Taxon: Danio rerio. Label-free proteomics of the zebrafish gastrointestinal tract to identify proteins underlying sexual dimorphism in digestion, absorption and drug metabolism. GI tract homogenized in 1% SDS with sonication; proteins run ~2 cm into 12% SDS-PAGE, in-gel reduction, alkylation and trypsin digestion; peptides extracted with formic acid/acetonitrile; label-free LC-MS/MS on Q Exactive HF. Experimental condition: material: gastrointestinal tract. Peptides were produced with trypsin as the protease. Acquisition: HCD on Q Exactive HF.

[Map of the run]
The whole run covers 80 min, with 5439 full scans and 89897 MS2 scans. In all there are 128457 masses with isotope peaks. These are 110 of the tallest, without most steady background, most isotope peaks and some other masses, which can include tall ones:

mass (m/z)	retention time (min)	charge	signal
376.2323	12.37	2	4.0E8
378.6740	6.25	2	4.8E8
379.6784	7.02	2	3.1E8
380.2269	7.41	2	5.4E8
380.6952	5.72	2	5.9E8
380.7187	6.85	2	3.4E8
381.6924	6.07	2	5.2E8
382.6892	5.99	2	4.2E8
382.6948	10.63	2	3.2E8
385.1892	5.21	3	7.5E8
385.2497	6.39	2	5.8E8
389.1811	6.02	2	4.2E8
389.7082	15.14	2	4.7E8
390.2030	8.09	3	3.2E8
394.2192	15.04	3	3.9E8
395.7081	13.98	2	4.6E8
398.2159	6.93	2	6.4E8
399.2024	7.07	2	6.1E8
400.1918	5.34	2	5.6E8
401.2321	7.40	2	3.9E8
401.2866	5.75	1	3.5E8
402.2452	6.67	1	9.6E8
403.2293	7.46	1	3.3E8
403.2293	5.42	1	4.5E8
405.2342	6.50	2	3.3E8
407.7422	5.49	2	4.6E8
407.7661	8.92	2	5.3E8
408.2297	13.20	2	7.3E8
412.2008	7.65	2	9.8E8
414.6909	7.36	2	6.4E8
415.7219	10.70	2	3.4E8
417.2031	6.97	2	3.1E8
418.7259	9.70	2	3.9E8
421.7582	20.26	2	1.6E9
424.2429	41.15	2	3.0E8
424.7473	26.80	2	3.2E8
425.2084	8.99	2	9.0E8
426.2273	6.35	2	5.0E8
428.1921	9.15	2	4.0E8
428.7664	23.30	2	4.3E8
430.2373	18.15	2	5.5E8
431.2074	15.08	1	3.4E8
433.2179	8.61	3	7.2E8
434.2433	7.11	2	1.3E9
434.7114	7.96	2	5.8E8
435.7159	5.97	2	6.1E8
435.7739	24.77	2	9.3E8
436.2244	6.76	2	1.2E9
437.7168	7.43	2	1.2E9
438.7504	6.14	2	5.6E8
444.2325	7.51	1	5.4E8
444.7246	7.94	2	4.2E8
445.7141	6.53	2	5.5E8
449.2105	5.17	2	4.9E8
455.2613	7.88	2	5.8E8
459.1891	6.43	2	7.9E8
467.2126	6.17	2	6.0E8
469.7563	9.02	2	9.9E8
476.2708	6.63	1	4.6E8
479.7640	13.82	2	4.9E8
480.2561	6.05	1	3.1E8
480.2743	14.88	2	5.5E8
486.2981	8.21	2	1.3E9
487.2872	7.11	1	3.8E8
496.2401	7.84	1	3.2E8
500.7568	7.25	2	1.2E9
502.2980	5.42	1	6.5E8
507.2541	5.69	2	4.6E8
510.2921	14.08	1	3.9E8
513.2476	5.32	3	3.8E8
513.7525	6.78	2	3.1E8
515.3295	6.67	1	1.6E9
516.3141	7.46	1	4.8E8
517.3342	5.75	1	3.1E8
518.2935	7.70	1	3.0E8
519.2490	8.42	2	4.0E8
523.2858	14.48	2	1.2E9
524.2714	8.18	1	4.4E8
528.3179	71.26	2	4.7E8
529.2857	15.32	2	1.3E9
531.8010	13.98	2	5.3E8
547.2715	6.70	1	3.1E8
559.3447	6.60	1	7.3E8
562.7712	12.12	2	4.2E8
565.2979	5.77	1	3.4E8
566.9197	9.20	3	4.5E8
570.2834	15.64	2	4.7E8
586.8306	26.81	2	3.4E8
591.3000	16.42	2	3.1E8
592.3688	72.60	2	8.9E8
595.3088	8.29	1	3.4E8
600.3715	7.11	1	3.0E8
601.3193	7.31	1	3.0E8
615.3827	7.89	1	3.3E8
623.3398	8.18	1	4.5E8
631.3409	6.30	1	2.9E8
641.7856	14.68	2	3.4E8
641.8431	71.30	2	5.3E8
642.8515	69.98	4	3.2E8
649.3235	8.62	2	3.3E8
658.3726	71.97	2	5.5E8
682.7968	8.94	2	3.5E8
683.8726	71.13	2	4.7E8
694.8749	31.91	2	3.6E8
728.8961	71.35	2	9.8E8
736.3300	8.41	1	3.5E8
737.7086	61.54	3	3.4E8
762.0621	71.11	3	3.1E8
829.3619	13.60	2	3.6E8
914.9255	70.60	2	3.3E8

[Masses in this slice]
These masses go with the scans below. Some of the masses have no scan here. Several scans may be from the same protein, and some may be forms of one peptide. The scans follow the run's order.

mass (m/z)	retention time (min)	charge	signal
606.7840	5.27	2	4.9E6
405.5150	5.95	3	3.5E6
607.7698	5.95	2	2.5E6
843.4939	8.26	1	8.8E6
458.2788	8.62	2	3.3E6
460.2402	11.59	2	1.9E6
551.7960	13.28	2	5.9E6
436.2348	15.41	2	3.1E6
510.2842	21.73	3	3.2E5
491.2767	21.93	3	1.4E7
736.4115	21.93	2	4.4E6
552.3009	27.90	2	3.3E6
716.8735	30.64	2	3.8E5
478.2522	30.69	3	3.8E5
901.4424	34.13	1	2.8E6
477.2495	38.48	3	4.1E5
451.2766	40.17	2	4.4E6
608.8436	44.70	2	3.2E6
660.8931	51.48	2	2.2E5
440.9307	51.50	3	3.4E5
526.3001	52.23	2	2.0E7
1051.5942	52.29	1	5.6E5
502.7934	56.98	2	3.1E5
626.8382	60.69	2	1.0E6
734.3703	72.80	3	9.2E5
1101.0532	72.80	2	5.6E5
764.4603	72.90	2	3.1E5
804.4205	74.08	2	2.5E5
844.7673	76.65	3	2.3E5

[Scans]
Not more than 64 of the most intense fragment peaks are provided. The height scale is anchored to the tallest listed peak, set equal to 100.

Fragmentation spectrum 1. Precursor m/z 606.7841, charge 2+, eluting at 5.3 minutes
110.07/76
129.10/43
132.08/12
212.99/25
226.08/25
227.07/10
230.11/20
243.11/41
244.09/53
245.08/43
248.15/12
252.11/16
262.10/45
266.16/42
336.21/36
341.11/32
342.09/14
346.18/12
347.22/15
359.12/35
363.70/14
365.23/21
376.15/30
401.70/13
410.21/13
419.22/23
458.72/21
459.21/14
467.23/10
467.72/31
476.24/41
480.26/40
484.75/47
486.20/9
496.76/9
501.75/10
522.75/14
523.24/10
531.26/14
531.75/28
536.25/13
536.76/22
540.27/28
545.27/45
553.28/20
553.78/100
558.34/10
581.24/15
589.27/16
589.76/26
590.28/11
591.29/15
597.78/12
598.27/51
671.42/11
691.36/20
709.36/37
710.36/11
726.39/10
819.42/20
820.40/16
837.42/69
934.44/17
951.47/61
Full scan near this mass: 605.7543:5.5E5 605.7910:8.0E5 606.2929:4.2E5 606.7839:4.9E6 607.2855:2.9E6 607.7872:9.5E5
Top candidate: HKVDQTQNQD - almost certain
From: Integrin alpha-E isoform X1 (itgae.2, A0A8M1RMI4)
Fragment annotation: 262.10 y2, 376.15 y3, 266.16 b2, 365.23 b3, 480.26 b4, 709.36 b6, 837.42 b7, 419.22 b7^2+, 951.47 b8, 476.24 b8^2+, 540.27 b9^2+, 244.09 y2-18, 245.08 y2-17, 359.12 y3-17, 486.20 y4-18, 248.15 b2-18, 347.22 b3-18, 591.29 b5-17, 691.36 b6-18, 346.18 b6-18^2+, 819.42 b7-18, 820.40 b7-17, 410.21 b7-18^2+, 934.44 b8-17, 467.23 b8-18^2+, 467.72 b8-17^2+, 531.26 b9-18^2+, 531.75 b9-17^2+, 597.78 parent-18^2+, 598.27 parent-17^2+, 230.11 int QT, 243.11 int QN, 110.07 imm. H

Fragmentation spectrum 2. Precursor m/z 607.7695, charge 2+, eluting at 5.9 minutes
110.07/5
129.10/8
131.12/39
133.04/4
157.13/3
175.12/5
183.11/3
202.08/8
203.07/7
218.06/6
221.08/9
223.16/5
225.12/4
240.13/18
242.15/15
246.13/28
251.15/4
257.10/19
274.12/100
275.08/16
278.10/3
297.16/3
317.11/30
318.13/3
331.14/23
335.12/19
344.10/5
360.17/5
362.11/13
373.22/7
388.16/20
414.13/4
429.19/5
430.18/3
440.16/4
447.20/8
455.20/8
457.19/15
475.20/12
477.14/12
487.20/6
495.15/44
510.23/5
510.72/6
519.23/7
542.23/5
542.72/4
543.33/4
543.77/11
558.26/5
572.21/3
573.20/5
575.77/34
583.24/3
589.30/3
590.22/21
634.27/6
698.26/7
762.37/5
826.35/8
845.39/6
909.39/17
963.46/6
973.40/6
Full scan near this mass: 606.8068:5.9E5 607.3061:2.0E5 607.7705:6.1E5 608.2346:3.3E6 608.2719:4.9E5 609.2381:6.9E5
Top candidate: LQM[+15.9949]KDM[+15.9949]TC[+57.0215]R - highly likely
From: Proteasome subunit alpha type (psma3, Q4V918)
Fragment annotation: 175.12 y1, 583.24 y4, 698.26 y5, 826.35 y6, 973.40 y7, 487.20 y7^2+, 242.15 b2, 318.13 y2-17, 634.27 y5-64, 909.39 y7-64, 455.20 y7-64^2+, 542.23 y8-18^2+, 542.72 y8-17^2+, 225.12 b2-17, 575.77 parent-64^2+, 133.04 imm. C(cam)

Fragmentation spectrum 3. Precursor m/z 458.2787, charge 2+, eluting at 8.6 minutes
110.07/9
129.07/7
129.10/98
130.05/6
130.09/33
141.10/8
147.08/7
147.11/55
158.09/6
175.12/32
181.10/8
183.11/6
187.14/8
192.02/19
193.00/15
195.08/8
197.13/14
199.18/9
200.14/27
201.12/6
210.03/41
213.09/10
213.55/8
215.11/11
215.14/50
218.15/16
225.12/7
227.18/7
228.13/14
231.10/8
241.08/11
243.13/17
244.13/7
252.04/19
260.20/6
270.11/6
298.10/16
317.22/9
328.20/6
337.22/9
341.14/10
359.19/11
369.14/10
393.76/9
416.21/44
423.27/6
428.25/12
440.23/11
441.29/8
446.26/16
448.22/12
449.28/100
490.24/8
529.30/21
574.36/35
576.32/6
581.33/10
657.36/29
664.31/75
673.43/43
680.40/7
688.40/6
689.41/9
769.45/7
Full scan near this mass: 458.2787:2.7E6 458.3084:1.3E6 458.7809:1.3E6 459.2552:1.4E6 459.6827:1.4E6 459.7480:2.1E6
Top candidate: ELVKEVAK - almost certain
From: Proteasome subunit alpha type (psma3, Q4V918)
Fragment annotation: 147.11 y1, 218.15 y2, 317.22 y3, 446.26 y4, 574.36 y5, 673.43 y6, 393.76 y7^2+, 243.13 b2, 769.45 b7, 129.10 y1-18, 130.09 y1-17, 200.14 y2-18, 201.12 y2-17, 428.25 y4-18, 225.12 b2-18, 581.33 b5-18, 680.40 b6-18, 215.14 a2, 449.28 parent-18^2+

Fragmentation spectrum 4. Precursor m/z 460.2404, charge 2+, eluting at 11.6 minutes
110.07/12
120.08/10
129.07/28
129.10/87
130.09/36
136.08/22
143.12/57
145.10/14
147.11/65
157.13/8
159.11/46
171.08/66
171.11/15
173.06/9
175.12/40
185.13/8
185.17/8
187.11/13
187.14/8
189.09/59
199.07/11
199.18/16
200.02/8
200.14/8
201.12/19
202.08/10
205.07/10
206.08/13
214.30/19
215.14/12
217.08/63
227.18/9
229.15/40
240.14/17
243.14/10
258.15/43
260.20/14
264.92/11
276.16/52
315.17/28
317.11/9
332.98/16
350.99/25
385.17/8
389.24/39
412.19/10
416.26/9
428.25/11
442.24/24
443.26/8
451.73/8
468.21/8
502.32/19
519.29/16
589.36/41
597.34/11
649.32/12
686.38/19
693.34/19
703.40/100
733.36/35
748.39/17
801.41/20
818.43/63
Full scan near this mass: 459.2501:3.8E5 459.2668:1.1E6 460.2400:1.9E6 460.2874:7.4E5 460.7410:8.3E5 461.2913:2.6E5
Top candidate: TDNSLIEK - almost certain
From: Large ribosomal subunit protein uL30 (rpl7, Q6Q417)
Fragment annotation: 147.11 y1, 276.16 y2, 389.24 y3, 502.32 y4, 589.36 y5, 703.40 y6, 818.43 y7, 217.08 b2, 129.10 y1-18, 130.09 y1-17, 258.15 y2-18, 686.38 y6-17, 801.41 y7-17, 199.07 b2-18, 189.09 a2, 199.18 int LI-28, 201.12 int SL, 202.08 int NS, 215.14 int IE-28, 227.18 int LI, 243.14 int IE, 315.17 int NSL, 317.11 int DNS, 428.25 int NSLI

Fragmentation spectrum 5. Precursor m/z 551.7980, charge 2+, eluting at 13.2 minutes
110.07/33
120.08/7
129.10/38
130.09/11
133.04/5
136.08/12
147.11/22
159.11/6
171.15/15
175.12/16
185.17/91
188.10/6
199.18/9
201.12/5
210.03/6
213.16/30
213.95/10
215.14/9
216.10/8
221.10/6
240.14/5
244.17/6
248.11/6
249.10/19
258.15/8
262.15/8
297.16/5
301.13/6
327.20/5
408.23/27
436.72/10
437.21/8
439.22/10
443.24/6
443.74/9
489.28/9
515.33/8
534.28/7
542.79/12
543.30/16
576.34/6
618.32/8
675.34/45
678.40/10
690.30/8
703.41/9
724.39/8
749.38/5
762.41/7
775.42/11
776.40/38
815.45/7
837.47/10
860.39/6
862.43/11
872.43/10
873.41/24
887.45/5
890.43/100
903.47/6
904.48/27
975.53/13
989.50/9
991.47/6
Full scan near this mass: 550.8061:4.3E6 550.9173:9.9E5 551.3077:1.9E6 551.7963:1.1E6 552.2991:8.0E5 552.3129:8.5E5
Top candidate: LVNTGENLSR - almost certain
From: Vesicle transport through interaction with t-SNAREs 1B (vti1b, Q7SY45)
Fragment annotation: 175.12 y1, 262.15 y2, 489.28 y4, 618.32 y5, 675.34 y6, 890.43 y8, 989.50 y9, 213.16 b2, 327.20 b3, 872.43 y8-18, 873.41 y8-17, 436.72 y8-18^2+, 185.17 a2, 542.79 parent-18^2+, 188.10 int NT-28, 201.12 int LS, 216.10 int NT, 543.30 parent-18^2+ 13C

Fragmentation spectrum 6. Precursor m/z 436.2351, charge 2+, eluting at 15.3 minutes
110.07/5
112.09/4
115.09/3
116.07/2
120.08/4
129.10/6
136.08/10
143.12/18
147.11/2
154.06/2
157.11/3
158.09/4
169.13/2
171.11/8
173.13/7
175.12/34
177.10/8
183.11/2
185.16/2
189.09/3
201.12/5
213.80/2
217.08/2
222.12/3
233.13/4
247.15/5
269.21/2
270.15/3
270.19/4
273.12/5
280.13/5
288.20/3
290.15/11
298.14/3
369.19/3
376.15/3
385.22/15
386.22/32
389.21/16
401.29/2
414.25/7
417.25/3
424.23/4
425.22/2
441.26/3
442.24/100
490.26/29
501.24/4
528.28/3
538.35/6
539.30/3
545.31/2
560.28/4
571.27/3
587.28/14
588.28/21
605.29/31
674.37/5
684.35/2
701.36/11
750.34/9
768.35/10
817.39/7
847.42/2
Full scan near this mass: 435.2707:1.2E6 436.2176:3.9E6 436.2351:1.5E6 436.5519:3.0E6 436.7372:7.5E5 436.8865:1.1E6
Top candidate: GLLSDPNR - almost certain
From: Glycosylphosphatidylinositol anchor attachment 1 protein (gpaa1, A0AC58H8W0)
Fragment annotation: 175.12 y1, 386.22 y3, 501.24 y4, 588.28 y5, 701.36 y6, 171.11 b2, 157.11 y1-18, 158.09 y1-17, 369.19 y3-17, 143.12 a2, 112.09 imm. R-17
Probable second peptide in the scan: RLNGPYDTVDR (3+), giving 270.19 b2, 290.15 y2, 389.21 y3, 441.26 b4, 490.26 y4, 605.29 y5, 768.35 y6

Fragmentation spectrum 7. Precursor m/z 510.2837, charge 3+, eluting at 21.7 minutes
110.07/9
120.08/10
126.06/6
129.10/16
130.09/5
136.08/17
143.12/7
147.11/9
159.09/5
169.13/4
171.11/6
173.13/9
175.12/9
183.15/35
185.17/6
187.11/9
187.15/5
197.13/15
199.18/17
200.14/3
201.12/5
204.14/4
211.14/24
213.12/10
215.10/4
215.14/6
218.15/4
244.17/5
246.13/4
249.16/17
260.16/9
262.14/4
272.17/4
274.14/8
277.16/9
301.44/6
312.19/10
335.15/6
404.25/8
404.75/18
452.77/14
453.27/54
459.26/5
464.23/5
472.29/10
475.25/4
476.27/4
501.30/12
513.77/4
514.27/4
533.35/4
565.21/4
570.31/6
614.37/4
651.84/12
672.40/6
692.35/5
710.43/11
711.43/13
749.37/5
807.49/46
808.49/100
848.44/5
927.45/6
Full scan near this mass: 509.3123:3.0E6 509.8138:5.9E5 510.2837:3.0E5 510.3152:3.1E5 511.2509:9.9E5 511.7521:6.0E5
Top candidate: IIYIVH[+57.0215]DEVKDK - less likely; IIYIVHDEVK[+57.0215]DK - less likely; IIYIVHD[+57.0215]EVKDK - less likely; IIYIVHDE[+57.0215]VKDK - less likely
From: Proteasome subunit alpha type (psma3, Q4V918), if the peptide is right
Fragment annotation (first sequence): 147.11 y1, 262.14 y2, 927.45 y7, 464.23 y7^2+, 651.84 y10^2+, 570.31 b9^2+, 129.10 y1-18, 130.09 y1-17, 187.11 y3-17^2+, 199.18 a2, 110.07 imm. H, 136.08 imm. Y

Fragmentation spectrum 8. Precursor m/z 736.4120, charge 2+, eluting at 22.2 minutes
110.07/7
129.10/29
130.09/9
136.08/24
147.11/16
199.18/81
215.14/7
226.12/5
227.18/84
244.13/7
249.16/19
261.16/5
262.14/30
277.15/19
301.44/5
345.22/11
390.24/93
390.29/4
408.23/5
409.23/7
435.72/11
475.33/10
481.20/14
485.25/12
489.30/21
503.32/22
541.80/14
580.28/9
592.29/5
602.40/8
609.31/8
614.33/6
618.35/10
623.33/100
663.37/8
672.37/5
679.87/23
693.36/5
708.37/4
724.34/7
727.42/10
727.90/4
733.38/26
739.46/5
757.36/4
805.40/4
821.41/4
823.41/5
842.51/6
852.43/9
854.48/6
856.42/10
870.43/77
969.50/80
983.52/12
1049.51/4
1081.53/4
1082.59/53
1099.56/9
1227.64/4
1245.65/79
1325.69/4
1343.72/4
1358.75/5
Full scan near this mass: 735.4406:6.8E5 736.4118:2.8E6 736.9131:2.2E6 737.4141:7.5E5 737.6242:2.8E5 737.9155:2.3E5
Top candidate: IIYIVHDEVKDK - almost certain
From: Proteasome subunit alpha type (psma3, Q4V918)
Fragment annotation: 147.11 y1, 262.14 y2, 489.30 y4, 618.35 y5, 733.38 y6, 870.43 y7, 435.72 y7^2+, 969.50 y8, 485.25 y8^2+, 1245.65 y10, 623.33 y10^2+, 1358.75 y11, 679.87 y11^2+, 227.18 b2, 390.24 b3, 503.32 b4, 602.40 b5, 739.46 b6, 854.48 b7, 983.52 b8, 1082.59 b9, 541.80 b9^2+, 663.37 b11^2+, 129.10 y1-18, 130.09 y1-17, 244.13 y2-18, 852.43 y7-18, 1227.64 y10-18, 614.33 y10-18^2+, 199.18 a2, 475.33 a4, 727.42 parent-18^2+, 727.90 parent-17^2+, 249.16 int IY-28, 277.15 int IY, 110.07 imm. H, 136.08 imm. Y

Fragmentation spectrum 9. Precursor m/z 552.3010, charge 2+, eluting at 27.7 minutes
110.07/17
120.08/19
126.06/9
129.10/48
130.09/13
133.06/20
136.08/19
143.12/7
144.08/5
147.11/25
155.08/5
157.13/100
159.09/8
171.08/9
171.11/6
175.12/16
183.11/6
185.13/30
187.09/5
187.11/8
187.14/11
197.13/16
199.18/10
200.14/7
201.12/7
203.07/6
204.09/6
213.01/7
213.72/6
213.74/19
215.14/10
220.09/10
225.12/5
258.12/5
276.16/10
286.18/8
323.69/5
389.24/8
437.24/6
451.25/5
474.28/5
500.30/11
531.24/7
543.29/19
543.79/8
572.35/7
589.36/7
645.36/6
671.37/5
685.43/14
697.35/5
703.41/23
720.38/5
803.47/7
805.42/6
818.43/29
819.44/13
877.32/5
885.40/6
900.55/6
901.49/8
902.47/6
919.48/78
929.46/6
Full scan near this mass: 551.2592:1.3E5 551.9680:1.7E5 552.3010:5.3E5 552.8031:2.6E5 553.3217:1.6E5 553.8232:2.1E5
Against scan 4, the neutral mass is about 184.12 Da heavier. The peaks in common include that scan's y1, y2, y3, y5, y6 and y7.
Top candidate: ALTDNSLIEK - almost certain
From: Large ribosomal subunit protein uL30 (rpl7, Q6Q417)
Fragment annotation: 147.11 y1, 276.16 y2, 389.24 y3, 589.36 y5, 703.41 y6, 818.43 y7, 919.48 y8, 185.13 b2, 286.18 b3, 129.10 y1-18, 130.09 y1-17, 157.13 a2, 543.29 parent-18^2+, 543.79 parent-17^2+, 183.11 int SL-18, 187.14 int LT-28, 197.13 int LT-18, 201.12 int SL, 215.14 int LT

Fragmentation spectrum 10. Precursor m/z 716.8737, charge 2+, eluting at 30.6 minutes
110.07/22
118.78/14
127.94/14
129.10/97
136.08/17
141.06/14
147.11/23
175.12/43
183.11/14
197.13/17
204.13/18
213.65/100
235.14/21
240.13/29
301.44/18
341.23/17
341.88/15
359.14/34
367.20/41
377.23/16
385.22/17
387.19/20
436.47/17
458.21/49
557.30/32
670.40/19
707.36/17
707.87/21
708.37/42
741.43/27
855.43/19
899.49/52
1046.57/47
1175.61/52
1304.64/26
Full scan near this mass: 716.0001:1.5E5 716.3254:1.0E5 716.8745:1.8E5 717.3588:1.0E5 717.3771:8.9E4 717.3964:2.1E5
Top candidate: KEEFGTALGPVER - almost certain
From: Aldose 1-epimerase (galm, Q6DHD6)
Fragment annotation: 175.12 y1, 557.30 y5, 670.40 y6, 741.43 y7, 899.49 y9, 1046.57 y10, 1175.61 y11, 1304.64 y12, 387.19 b3, 385.22 y3-18, 240.13 b2-18, 707.87 parent-18^2+, 708.37 parent-17^2+, 197.13 int PV

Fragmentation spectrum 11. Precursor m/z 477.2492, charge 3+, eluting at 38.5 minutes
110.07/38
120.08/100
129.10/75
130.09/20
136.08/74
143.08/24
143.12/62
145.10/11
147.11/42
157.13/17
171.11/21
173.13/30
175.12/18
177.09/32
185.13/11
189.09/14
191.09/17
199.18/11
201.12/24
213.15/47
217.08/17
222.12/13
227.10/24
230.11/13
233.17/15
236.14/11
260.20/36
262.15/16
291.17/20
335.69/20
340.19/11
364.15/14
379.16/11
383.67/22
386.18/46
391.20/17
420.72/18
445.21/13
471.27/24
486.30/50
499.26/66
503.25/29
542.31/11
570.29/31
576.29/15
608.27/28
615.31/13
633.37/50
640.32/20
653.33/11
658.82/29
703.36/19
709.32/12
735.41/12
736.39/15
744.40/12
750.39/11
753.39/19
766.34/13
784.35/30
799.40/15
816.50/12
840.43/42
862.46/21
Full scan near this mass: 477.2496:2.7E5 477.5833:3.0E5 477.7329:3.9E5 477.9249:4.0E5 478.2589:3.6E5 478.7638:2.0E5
Top candidate: ISEFIHSLPDSGK - almost certain
From: 2-oxo-4-hydroxy-4-carboxy-5-ureidoimidazoline decarboxylase (urad, A1L259)
Fragment annotation: 147.11 y1, 291.17 y3, 503.25 y5, 703.36 y7, 840.43 y8, 420.72 y8^2+, 615.31 y11^2+, 201.12 b2, 570.29 b10^2+, 129.10 y1-18, 130.09 y1-17, 173.13 a2, 364.15 int SEF, 110.07 imm. H, 120.08 imm. F

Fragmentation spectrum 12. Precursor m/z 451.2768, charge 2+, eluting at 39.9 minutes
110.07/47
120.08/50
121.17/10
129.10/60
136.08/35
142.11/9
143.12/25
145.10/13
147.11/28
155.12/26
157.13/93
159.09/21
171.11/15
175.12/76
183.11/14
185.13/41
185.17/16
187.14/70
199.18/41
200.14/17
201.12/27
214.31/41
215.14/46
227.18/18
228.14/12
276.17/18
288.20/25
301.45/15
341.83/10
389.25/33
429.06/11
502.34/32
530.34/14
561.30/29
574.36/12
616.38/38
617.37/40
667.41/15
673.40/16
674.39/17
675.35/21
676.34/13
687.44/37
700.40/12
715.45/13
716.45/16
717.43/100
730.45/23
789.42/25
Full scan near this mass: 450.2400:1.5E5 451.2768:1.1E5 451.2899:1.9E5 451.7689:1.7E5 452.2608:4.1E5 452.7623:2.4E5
Top candidate: ALTNLLTR - almost certain
From: Glycosylphosphatidylinositol anchor attachment 1 protein (gpaa1, A0AC58H8W0)
Fragment annotation: 175.12 y1, 276.17 y2, 389.25 y3, 502.34 y4, 616.38 y5, 717.43 y6, 185.13 b2, 700.40 y6-17, 157.13 a2

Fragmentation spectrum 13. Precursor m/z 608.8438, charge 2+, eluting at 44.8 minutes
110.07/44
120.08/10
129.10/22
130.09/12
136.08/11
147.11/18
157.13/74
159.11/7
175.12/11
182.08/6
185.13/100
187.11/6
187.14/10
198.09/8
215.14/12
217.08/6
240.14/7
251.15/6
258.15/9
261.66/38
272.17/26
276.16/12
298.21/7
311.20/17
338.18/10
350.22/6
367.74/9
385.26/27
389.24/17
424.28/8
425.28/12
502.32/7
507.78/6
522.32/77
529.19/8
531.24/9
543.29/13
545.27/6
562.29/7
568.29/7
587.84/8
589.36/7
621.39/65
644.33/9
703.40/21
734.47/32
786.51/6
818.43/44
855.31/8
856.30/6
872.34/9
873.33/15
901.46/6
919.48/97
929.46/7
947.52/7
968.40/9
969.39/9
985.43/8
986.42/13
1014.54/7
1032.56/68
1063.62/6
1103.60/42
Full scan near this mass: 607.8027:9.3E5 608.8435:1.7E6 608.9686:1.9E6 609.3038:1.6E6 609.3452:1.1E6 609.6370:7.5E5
Compared with scan 9, this peptide measures about 113.09 Da heavier. The peaks in common include that scan's y1, y2, y3, y5, y6, y7 and y8. Shifted by that mass: that scan's b2 to 298.21 (b3 here).
Top candidate: IALTDNSLIEK - almost certain
From: Large ribosomal subunit protein uL30 (rpl7, Q6Q417)
Fragment annotation: 147.11 y1, 276.16 y2, 389.24 y3, 502.32 y4, 589.36 y5, 703.40 y6, 818.43 y7, 919.48 y8, 1032.56 y9, 1103.60 y10, 185.13 b2, 298.21 b3, 129.10 y1-18, 130.09 y1-17, 258.15 y2-18, 901.46 y8-18, 1014.54 y9-18, 507.78 y9-18^2+, 543.29 y10-18^2+, 157.13 a2, 187.14 int LT-28, 215.14 int LT, 217.08 int TD

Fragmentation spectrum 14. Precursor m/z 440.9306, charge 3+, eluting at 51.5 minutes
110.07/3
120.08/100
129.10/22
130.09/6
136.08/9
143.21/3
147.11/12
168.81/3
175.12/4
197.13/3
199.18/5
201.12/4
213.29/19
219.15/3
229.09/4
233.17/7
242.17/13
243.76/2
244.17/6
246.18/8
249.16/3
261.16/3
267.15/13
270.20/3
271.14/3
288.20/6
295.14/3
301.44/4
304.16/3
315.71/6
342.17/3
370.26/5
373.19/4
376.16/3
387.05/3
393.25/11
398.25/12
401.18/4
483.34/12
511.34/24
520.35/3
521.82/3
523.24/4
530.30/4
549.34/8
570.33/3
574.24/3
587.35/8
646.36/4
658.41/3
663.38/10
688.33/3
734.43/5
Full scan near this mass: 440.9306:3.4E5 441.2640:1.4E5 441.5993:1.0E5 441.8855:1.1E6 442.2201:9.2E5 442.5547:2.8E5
Top candidate: LRQIFNGVFVK - almost certain
From: Large ribosomal subunit protein uL30 (rpl7, Q6Q417)
Fragment annotation: 147.11 y1, 246.18 y2, 393.25 y3, 197.13 y3^2+, 549.34 y5, 663.38 y6, 270.20 b2, 398.25 b3, 511.34 b4, 658.41 b5, 129.10 y1-18, 130.09 y1-17, 646.36 y6-17, 370.26 a3, 483.34 a4, 233.17 int IF-28, 261.16 int IF, 271.14 int NGV, 304.16 int GVF, 120.08 imm. F

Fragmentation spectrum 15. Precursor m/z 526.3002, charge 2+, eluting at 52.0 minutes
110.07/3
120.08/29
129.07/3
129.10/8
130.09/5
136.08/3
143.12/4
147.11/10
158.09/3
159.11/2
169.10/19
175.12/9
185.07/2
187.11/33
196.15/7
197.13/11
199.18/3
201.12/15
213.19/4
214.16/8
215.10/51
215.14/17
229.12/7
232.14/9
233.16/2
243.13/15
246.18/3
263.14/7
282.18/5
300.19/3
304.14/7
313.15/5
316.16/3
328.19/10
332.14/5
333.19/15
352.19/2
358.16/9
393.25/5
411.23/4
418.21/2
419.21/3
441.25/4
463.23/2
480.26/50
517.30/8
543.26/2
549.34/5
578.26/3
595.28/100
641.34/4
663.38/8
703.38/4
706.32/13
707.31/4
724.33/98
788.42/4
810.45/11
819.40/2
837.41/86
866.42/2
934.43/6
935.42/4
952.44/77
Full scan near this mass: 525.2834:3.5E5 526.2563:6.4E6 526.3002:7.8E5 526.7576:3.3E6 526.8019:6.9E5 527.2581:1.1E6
Against scan 14, the neutral mass is about 269.18 Da lighter. The peaks in common include scan 14's y1, y2, y3, y5 and y6.
Top candidate: QIFNGVFVK - highly likely
From: Large ribosomal subunit protein uL30 (rpl7, Q6Q417)
Fragment annotation: 147.11 y1, 246.18 y2, 393.25 y3, 549.34 y5, 663.38 y6, 810.45 y7, 129.10 y1-18, 130.09 y1-17, 543.26 b5-17, 641.34 b6-18, 788.42 b7-18, 214.16 a2, 517.30 parent-18^2+, 120.08 imm. F
Probable second peptide in the scan: VDLEDFTGR (2+), giving 175.12 y1, 215.10 b2, 232.14 y2, 328.19 b3, 333.19 y3, 480.26 y4, 595.28 y5, 724.33 y6, 837.41 y7, 952.44 y8

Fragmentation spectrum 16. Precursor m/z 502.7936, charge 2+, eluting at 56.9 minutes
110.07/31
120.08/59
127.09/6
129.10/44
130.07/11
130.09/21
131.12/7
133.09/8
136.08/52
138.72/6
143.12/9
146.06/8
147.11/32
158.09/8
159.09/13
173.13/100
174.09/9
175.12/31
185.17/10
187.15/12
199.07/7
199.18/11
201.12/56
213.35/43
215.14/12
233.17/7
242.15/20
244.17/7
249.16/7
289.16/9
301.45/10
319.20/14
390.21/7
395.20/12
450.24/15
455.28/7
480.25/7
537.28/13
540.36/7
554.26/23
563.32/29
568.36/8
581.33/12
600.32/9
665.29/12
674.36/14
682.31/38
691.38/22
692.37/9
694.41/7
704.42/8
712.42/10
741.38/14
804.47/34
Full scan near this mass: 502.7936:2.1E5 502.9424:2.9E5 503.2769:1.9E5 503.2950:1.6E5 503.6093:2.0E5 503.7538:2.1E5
Top candidate: SLLQIMATK - almost certain
From: HEAT repeat-containing 3 (heatr3, Q6P3I0)
Fragment annotation: 147.11 y1, 319.20 y3, 450.24 y4, 563.32 y5, 691.38 y6, 804.47 y7, 201.12 b2, 129.10 y1-18, 130.09 y1-17, 674.36 y6-17, 173.13 a2

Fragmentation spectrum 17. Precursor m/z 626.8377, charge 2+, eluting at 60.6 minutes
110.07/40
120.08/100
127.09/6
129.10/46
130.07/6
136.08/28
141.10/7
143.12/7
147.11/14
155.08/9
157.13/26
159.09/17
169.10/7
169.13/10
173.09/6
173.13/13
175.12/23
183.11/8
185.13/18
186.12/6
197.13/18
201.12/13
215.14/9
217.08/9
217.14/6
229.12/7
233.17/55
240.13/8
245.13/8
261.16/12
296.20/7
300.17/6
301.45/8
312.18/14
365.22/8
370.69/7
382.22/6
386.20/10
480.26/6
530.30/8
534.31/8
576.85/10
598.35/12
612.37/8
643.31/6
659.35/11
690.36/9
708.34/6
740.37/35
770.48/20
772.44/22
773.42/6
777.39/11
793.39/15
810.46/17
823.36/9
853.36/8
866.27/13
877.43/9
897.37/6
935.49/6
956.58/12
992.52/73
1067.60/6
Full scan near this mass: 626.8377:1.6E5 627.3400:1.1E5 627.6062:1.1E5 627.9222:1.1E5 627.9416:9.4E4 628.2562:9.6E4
Top candidate: FIGYLENLQR - almost certain
From: HEAT repeat-containing 3 (heatr3, Q6P3I0)
Fragment annotation: 175.12 y1, 530.30 y4, 659.35 y5, 772.44 y6, 935.49 y7, 992.52 y8, 261.16 b2, 300.17 b3-18, 233.17 a2, 120.08 imm. F, 136.08 imm. Y

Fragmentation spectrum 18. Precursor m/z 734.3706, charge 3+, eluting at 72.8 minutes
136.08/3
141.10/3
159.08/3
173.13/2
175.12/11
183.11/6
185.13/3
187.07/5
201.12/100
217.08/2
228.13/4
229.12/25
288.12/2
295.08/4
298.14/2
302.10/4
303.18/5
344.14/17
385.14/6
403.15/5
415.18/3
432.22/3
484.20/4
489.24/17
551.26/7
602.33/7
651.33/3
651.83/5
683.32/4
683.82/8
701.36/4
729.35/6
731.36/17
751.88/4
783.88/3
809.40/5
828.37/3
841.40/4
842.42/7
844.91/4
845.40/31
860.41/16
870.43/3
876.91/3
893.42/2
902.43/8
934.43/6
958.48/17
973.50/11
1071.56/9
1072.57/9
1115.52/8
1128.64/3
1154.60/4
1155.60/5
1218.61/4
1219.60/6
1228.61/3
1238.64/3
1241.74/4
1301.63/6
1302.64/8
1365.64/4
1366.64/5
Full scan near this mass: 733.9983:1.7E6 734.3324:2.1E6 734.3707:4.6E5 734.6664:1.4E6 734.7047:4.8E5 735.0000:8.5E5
Top candidate: IAAETDQIGTDIIEELGEQR - almost certain
From: Vesicle transport through interaction with t-SNAREs 1B (vti1b, Q7SY45)
Fragment annotation: 175.12 y1, 303.18 y2, 432.22 y3, 489.24 y4, 602.33 y5, 731.36 y6, 860.41 y7, 973.50 y8, 1302.64 y11, 651.83 y11^2+, 185.13 b2, 729.35 b7, 842.42 b8, 1115.52 b11, 1228.61 b12

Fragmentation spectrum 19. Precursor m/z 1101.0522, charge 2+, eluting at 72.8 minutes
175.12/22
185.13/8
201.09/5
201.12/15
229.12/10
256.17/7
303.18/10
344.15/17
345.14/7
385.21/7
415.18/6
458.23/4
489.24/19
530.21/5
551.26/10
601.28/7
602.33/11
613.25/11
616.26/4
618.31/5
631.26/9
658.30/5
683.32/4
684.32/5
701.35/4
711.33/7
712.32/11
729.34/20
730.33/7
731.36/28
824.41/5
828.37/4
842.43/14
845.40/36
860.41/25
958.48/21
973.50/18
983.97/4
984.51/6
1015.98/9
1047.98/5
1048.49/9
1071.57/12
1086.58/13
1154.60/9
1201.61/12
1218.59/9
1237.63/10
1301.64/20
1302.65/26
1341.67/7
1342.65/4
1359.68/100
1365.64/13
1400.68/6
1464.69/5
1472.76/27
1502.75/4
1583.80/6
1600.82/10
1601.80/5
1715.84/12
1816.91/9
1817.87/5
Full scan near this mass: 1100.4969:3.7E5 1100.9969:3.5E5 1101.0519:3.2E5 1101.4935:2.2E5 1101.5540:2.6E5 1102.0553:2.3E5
Same neutral mass as scan 18, in a different charge state and at about the same time. Shared peaks include scan 18's y1, y2, y4, y5, y6, y7, y8 and y11.
Top candidate: IAAETDQIGTDIIEELGEQR - almost certain
From: Vesicle transport through interaction with t-SNAREs 1B (vti1b, Q7SY45)
Fragment annotation: 175.12 y1, 303.18 y2, 489.24 y4, 602.33 y5, 731.36 y6, 860.41 y7, 973.50 y8, 1086.58 y9, 1201.61 y10, 1302.65 y11, 1359.68 y12, 1472.76 y13, 1600.82 y14, 1715.84 y15, 1816.91 y16, 185.13 b2, 256.17 b3, 385.21 b4, 601.28 b6, 729.34 b7, 842.43 b8, 1341.67 b13, 1342.65 y12-17, 1583.80 y14-17, 711.33 b7-18, 712.32 b7-17, 824.41 b8-18, 701.35 a7, 201.09 int AE, 201.12 int DI-28, 229.12 int DI, 345.14 int TDQ

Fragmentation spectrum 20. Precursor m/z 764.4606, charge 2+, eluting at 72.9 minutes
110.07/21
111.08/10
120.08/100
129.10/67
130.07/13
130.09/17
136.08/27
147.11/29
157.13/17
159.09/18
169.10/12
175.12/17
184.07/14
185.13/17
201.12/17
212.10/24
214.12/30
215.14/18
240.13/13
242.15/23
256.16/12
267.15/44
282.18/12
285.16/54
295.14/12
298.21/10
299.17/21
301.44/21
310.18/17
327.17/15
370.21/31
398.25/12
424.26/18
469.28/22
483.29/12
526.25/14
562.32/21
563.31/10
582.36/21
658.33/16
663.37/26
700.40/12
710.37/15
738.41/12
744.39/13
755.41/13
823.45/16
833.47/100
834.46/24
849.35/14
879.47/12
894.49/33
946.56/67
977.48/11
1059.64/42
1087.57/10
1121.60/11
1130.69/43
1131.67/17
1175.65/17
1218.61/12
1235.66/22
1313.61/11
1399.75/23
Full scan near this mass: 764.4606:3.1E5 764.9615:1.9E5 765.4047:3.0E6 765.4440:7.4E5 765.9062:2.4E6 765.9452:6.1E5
Top candidate: VNALAILGITGSSLAK - almost certain
From: HEAT repeat-containing 3 (heatr3, Q6P3I0)
Fragment annotation: 147.11 y1, 562.32 y6, 663.37 y7, 833.47 y9, 946.56 y10, 1059.64 y11, 1130.69 y12, 214.12 b2, 285.16 b3, 398.25 b4, 469.28 b5, 582.36 b6, 129.10 y1-18, 130.09 y1-17, 201.12 y2-17, 267.15 b3-18, 256.16 int ALA, 298.21 int LAI, 299.17 int NAL, 370.21 int NALA

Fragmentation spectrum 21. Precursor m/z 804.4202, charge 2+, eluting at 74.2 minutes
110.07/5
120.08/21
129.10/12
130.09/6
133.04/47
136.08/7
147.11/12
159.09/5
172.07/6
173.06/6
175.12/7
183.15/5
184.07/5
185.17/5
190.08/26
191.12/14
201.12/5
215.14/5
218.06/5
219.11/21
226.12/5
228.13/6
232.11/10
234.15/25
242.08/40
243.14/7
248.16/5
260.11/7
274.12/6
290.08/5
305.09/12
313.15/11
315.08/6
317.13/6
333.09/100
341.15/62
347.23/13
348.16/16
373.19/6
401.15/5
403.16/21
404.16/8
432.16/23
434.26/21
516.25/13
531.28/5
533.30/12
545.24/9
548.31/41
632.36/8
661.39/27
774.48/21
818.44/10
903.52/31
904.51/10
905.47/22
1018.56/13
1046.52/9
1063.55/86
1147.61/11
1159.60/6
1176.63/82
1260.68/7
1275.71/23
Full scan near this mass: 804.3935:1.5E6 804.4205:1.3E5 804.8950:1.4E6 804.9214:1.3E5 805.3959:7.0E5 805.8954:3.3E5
Top candidate: AFELELSWVGEVTK - almost certain
From: Proteasome subunit alpha type (psma3, Q4V918)
Fragment annotation: 147.11 y1, 248.16 y2, 347.23 y3, 533.30 y5, 632.36 y6, 818.44 y7, 905.47 y8, 1018.56 y9, 1147.61 y10, 1260.68 y11, 219.11 b2, 348.16 b3, 129.10 y1-18, 130.09 y1-17, 191.12 a2, 120.08 imm. F, 159.09 imm. W

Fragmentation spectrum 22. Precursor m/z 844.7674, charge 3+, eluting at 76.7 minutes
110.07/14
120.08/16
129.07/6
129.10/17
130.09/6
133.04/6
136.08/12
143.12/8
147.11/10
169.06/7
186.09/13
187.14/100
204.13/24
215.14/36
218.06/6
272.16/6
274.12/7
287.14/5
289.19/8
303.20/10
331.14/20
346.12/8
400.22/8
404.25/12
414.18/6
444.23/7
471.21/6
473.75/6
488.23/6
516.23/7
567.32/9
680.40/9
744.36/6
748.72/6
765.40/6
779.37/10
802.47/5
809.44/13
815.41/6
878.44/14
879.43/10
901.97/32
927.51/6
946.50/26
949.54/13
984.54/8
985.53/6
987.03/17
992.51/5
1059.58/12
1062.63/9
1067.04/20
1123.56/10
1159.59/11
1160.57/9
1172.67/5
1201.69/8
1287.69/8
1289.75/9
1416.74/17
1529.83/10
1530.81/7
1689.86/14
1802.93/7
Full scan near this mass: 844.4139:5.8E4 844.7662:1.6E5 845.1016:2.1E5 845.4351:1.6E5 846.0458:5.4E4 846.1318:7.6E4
Top candidate: TLGQC[+57.0215]GIIC[+57.0215]IEDLIHEIYTVGK - almost certain
From: Large ribosomal subunit protein uL30 (rpl7, Q6Q417)
Fragment annotation: 147.11 y1, 204.13 y2, 303.20 y3, 404.25 y4, 567.32 y5, 680.40 y6, 809.44 y7, 946.50 y8, 473.75 y8^2+, 1059.58 y9, 1172.67 y10, 1287.69 y11, 1416.74 y12, 1529.83 y13, 1689.86 y14, 1802.93 y15, 901.97 y15^2+, 987.03 y17^2+, 1067.04 y18^2+, 1159.59 y20^2+, 215.14 b2, 272.16 b3, 400.22 b4, 129.10 y1-18, 130.09 y1-17, 187.14 a2, 186.09 int GQ, 218.06 int C[+57.0215]G, 274.12 int IC[+57.0215], 331.14 int C[+57.0215]GI, 346.12 int GQC[+57.0215], 444.23 int C[+57.0215]GII, 110.07 imm. H, 133.04 imm. C(cam), 136.08 imm. Y
Probable second peptide in the scan: TANINLLFGEGSVILK (2+), giving 287.14 b3, 802.47 y8, 949.54 y9, 1289.75 y12

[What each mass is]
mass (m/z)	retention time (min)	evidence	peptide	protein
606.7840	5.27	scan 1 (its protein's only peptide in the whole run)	HKVDQTQNQD	itgae.2 (rests on one peptide)
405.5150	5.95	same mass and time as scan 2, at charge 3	LQM[+15.9949]KDM[+15.9949]TC[+57.0215]R	psma3
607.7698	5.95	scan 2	LQM[+15.9949]KDM[+15.9949]TC[+57.0215]R	psma3
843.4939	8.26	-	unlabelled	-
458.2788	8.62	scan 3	ELVKEVAK	psma3
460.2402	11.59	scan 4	TDNSLIEK	rpl7
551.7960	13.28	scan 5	LVNTGENLSR	vti1b
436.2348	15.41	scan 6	GLLSDPNR	gpaa1
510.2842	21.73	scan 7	IIYIVH[+57.0215]DEVKDK (only a guess)	psma3, if the peptide is right
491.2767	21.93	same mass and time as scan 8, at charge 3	IIYIVHDEVKDK	psma3
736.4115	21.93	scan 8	IIYIVHDEVKDK	psma3
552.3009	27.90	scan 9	ALTDNSLIEK	rpl7
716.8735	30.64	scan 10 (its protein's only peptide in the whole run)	KEEFGTALGPVER	galm (rests on one peptide)
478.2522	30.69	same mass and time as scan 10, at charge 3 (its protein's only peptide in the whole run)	KEEFGTALGPVER	galm (rests on one peptide)
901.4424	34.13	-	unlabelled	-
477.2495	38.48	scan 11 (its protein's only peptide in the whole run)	ISEFIHSLPDSGK	urad (rests on one peptide)
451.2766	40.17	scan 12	ALTNLLTR	gpaa1
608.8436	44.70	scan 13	IALTDNSLIEK	rpl7
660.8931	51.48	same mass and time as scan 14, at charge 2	LRQIFNGVFVK	rpl7
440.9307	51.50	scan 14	LRQIFNGVFVK	rpl7
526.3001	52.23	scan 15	QIFNGVFVK	rpl7
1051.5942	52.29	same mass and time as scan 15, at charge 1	QIFNGVFVK	rpl7
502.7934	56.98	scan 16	SLLQIMATK	heatr3
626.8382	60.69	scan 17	FIGYLENLQR	heatr3
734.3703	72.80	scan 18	IAAETDQIGTDIIEELGEQR	vti1b
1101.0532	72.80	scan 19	IAAETDQIGTDIIEELGEQR	vti1b
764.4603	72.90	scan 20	VNALAILGITGSSLAK	heatr3
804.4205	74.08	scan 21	AFELELSWVGEVTK	psma3
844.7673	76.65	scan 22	TLGQC[+57.0215]GIIC[+57.0215]IEDLIHEIYTVGK	rpl7

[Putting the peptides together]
- Scans 2, 3, 8 and 21: 4 peptides of Proteasome subunit alpha type (psma3, Q4V918). These scans cover residues 180-222 of its 255 residues. Scan 7 may belong here too.
- Scans 4, 9, 13, 14, 15 and 22: 6 peptides of Large ribosomal subunit protein uL30 (rpl7, Q6Q417). These scans cover residues 112-122 and 165-197 of its 246 residues.
- Scans 5, 18 and 19: 2 peptides of Vesicle transport through interaction with t-SNAREs 1B (vti1b, Q7SY45). These scans cover residues 146-165 and 175-184 of its 225 residues.
- Scans 6 and 12: 2 peptides of Glycosylphosphatidylinositol anchor attachment 1 protein (gpaa1, A0AC58H8W0). These scans cover residues 2-9 and 12-19 of its 615 residues.
- Scans 16, 17 and 20: 3 peptides of HEAT repeat-containing 3 (heatr3, Q6P3I0). These scans cover residues 526-534, 562-577 and 672-681 of its 682 residues.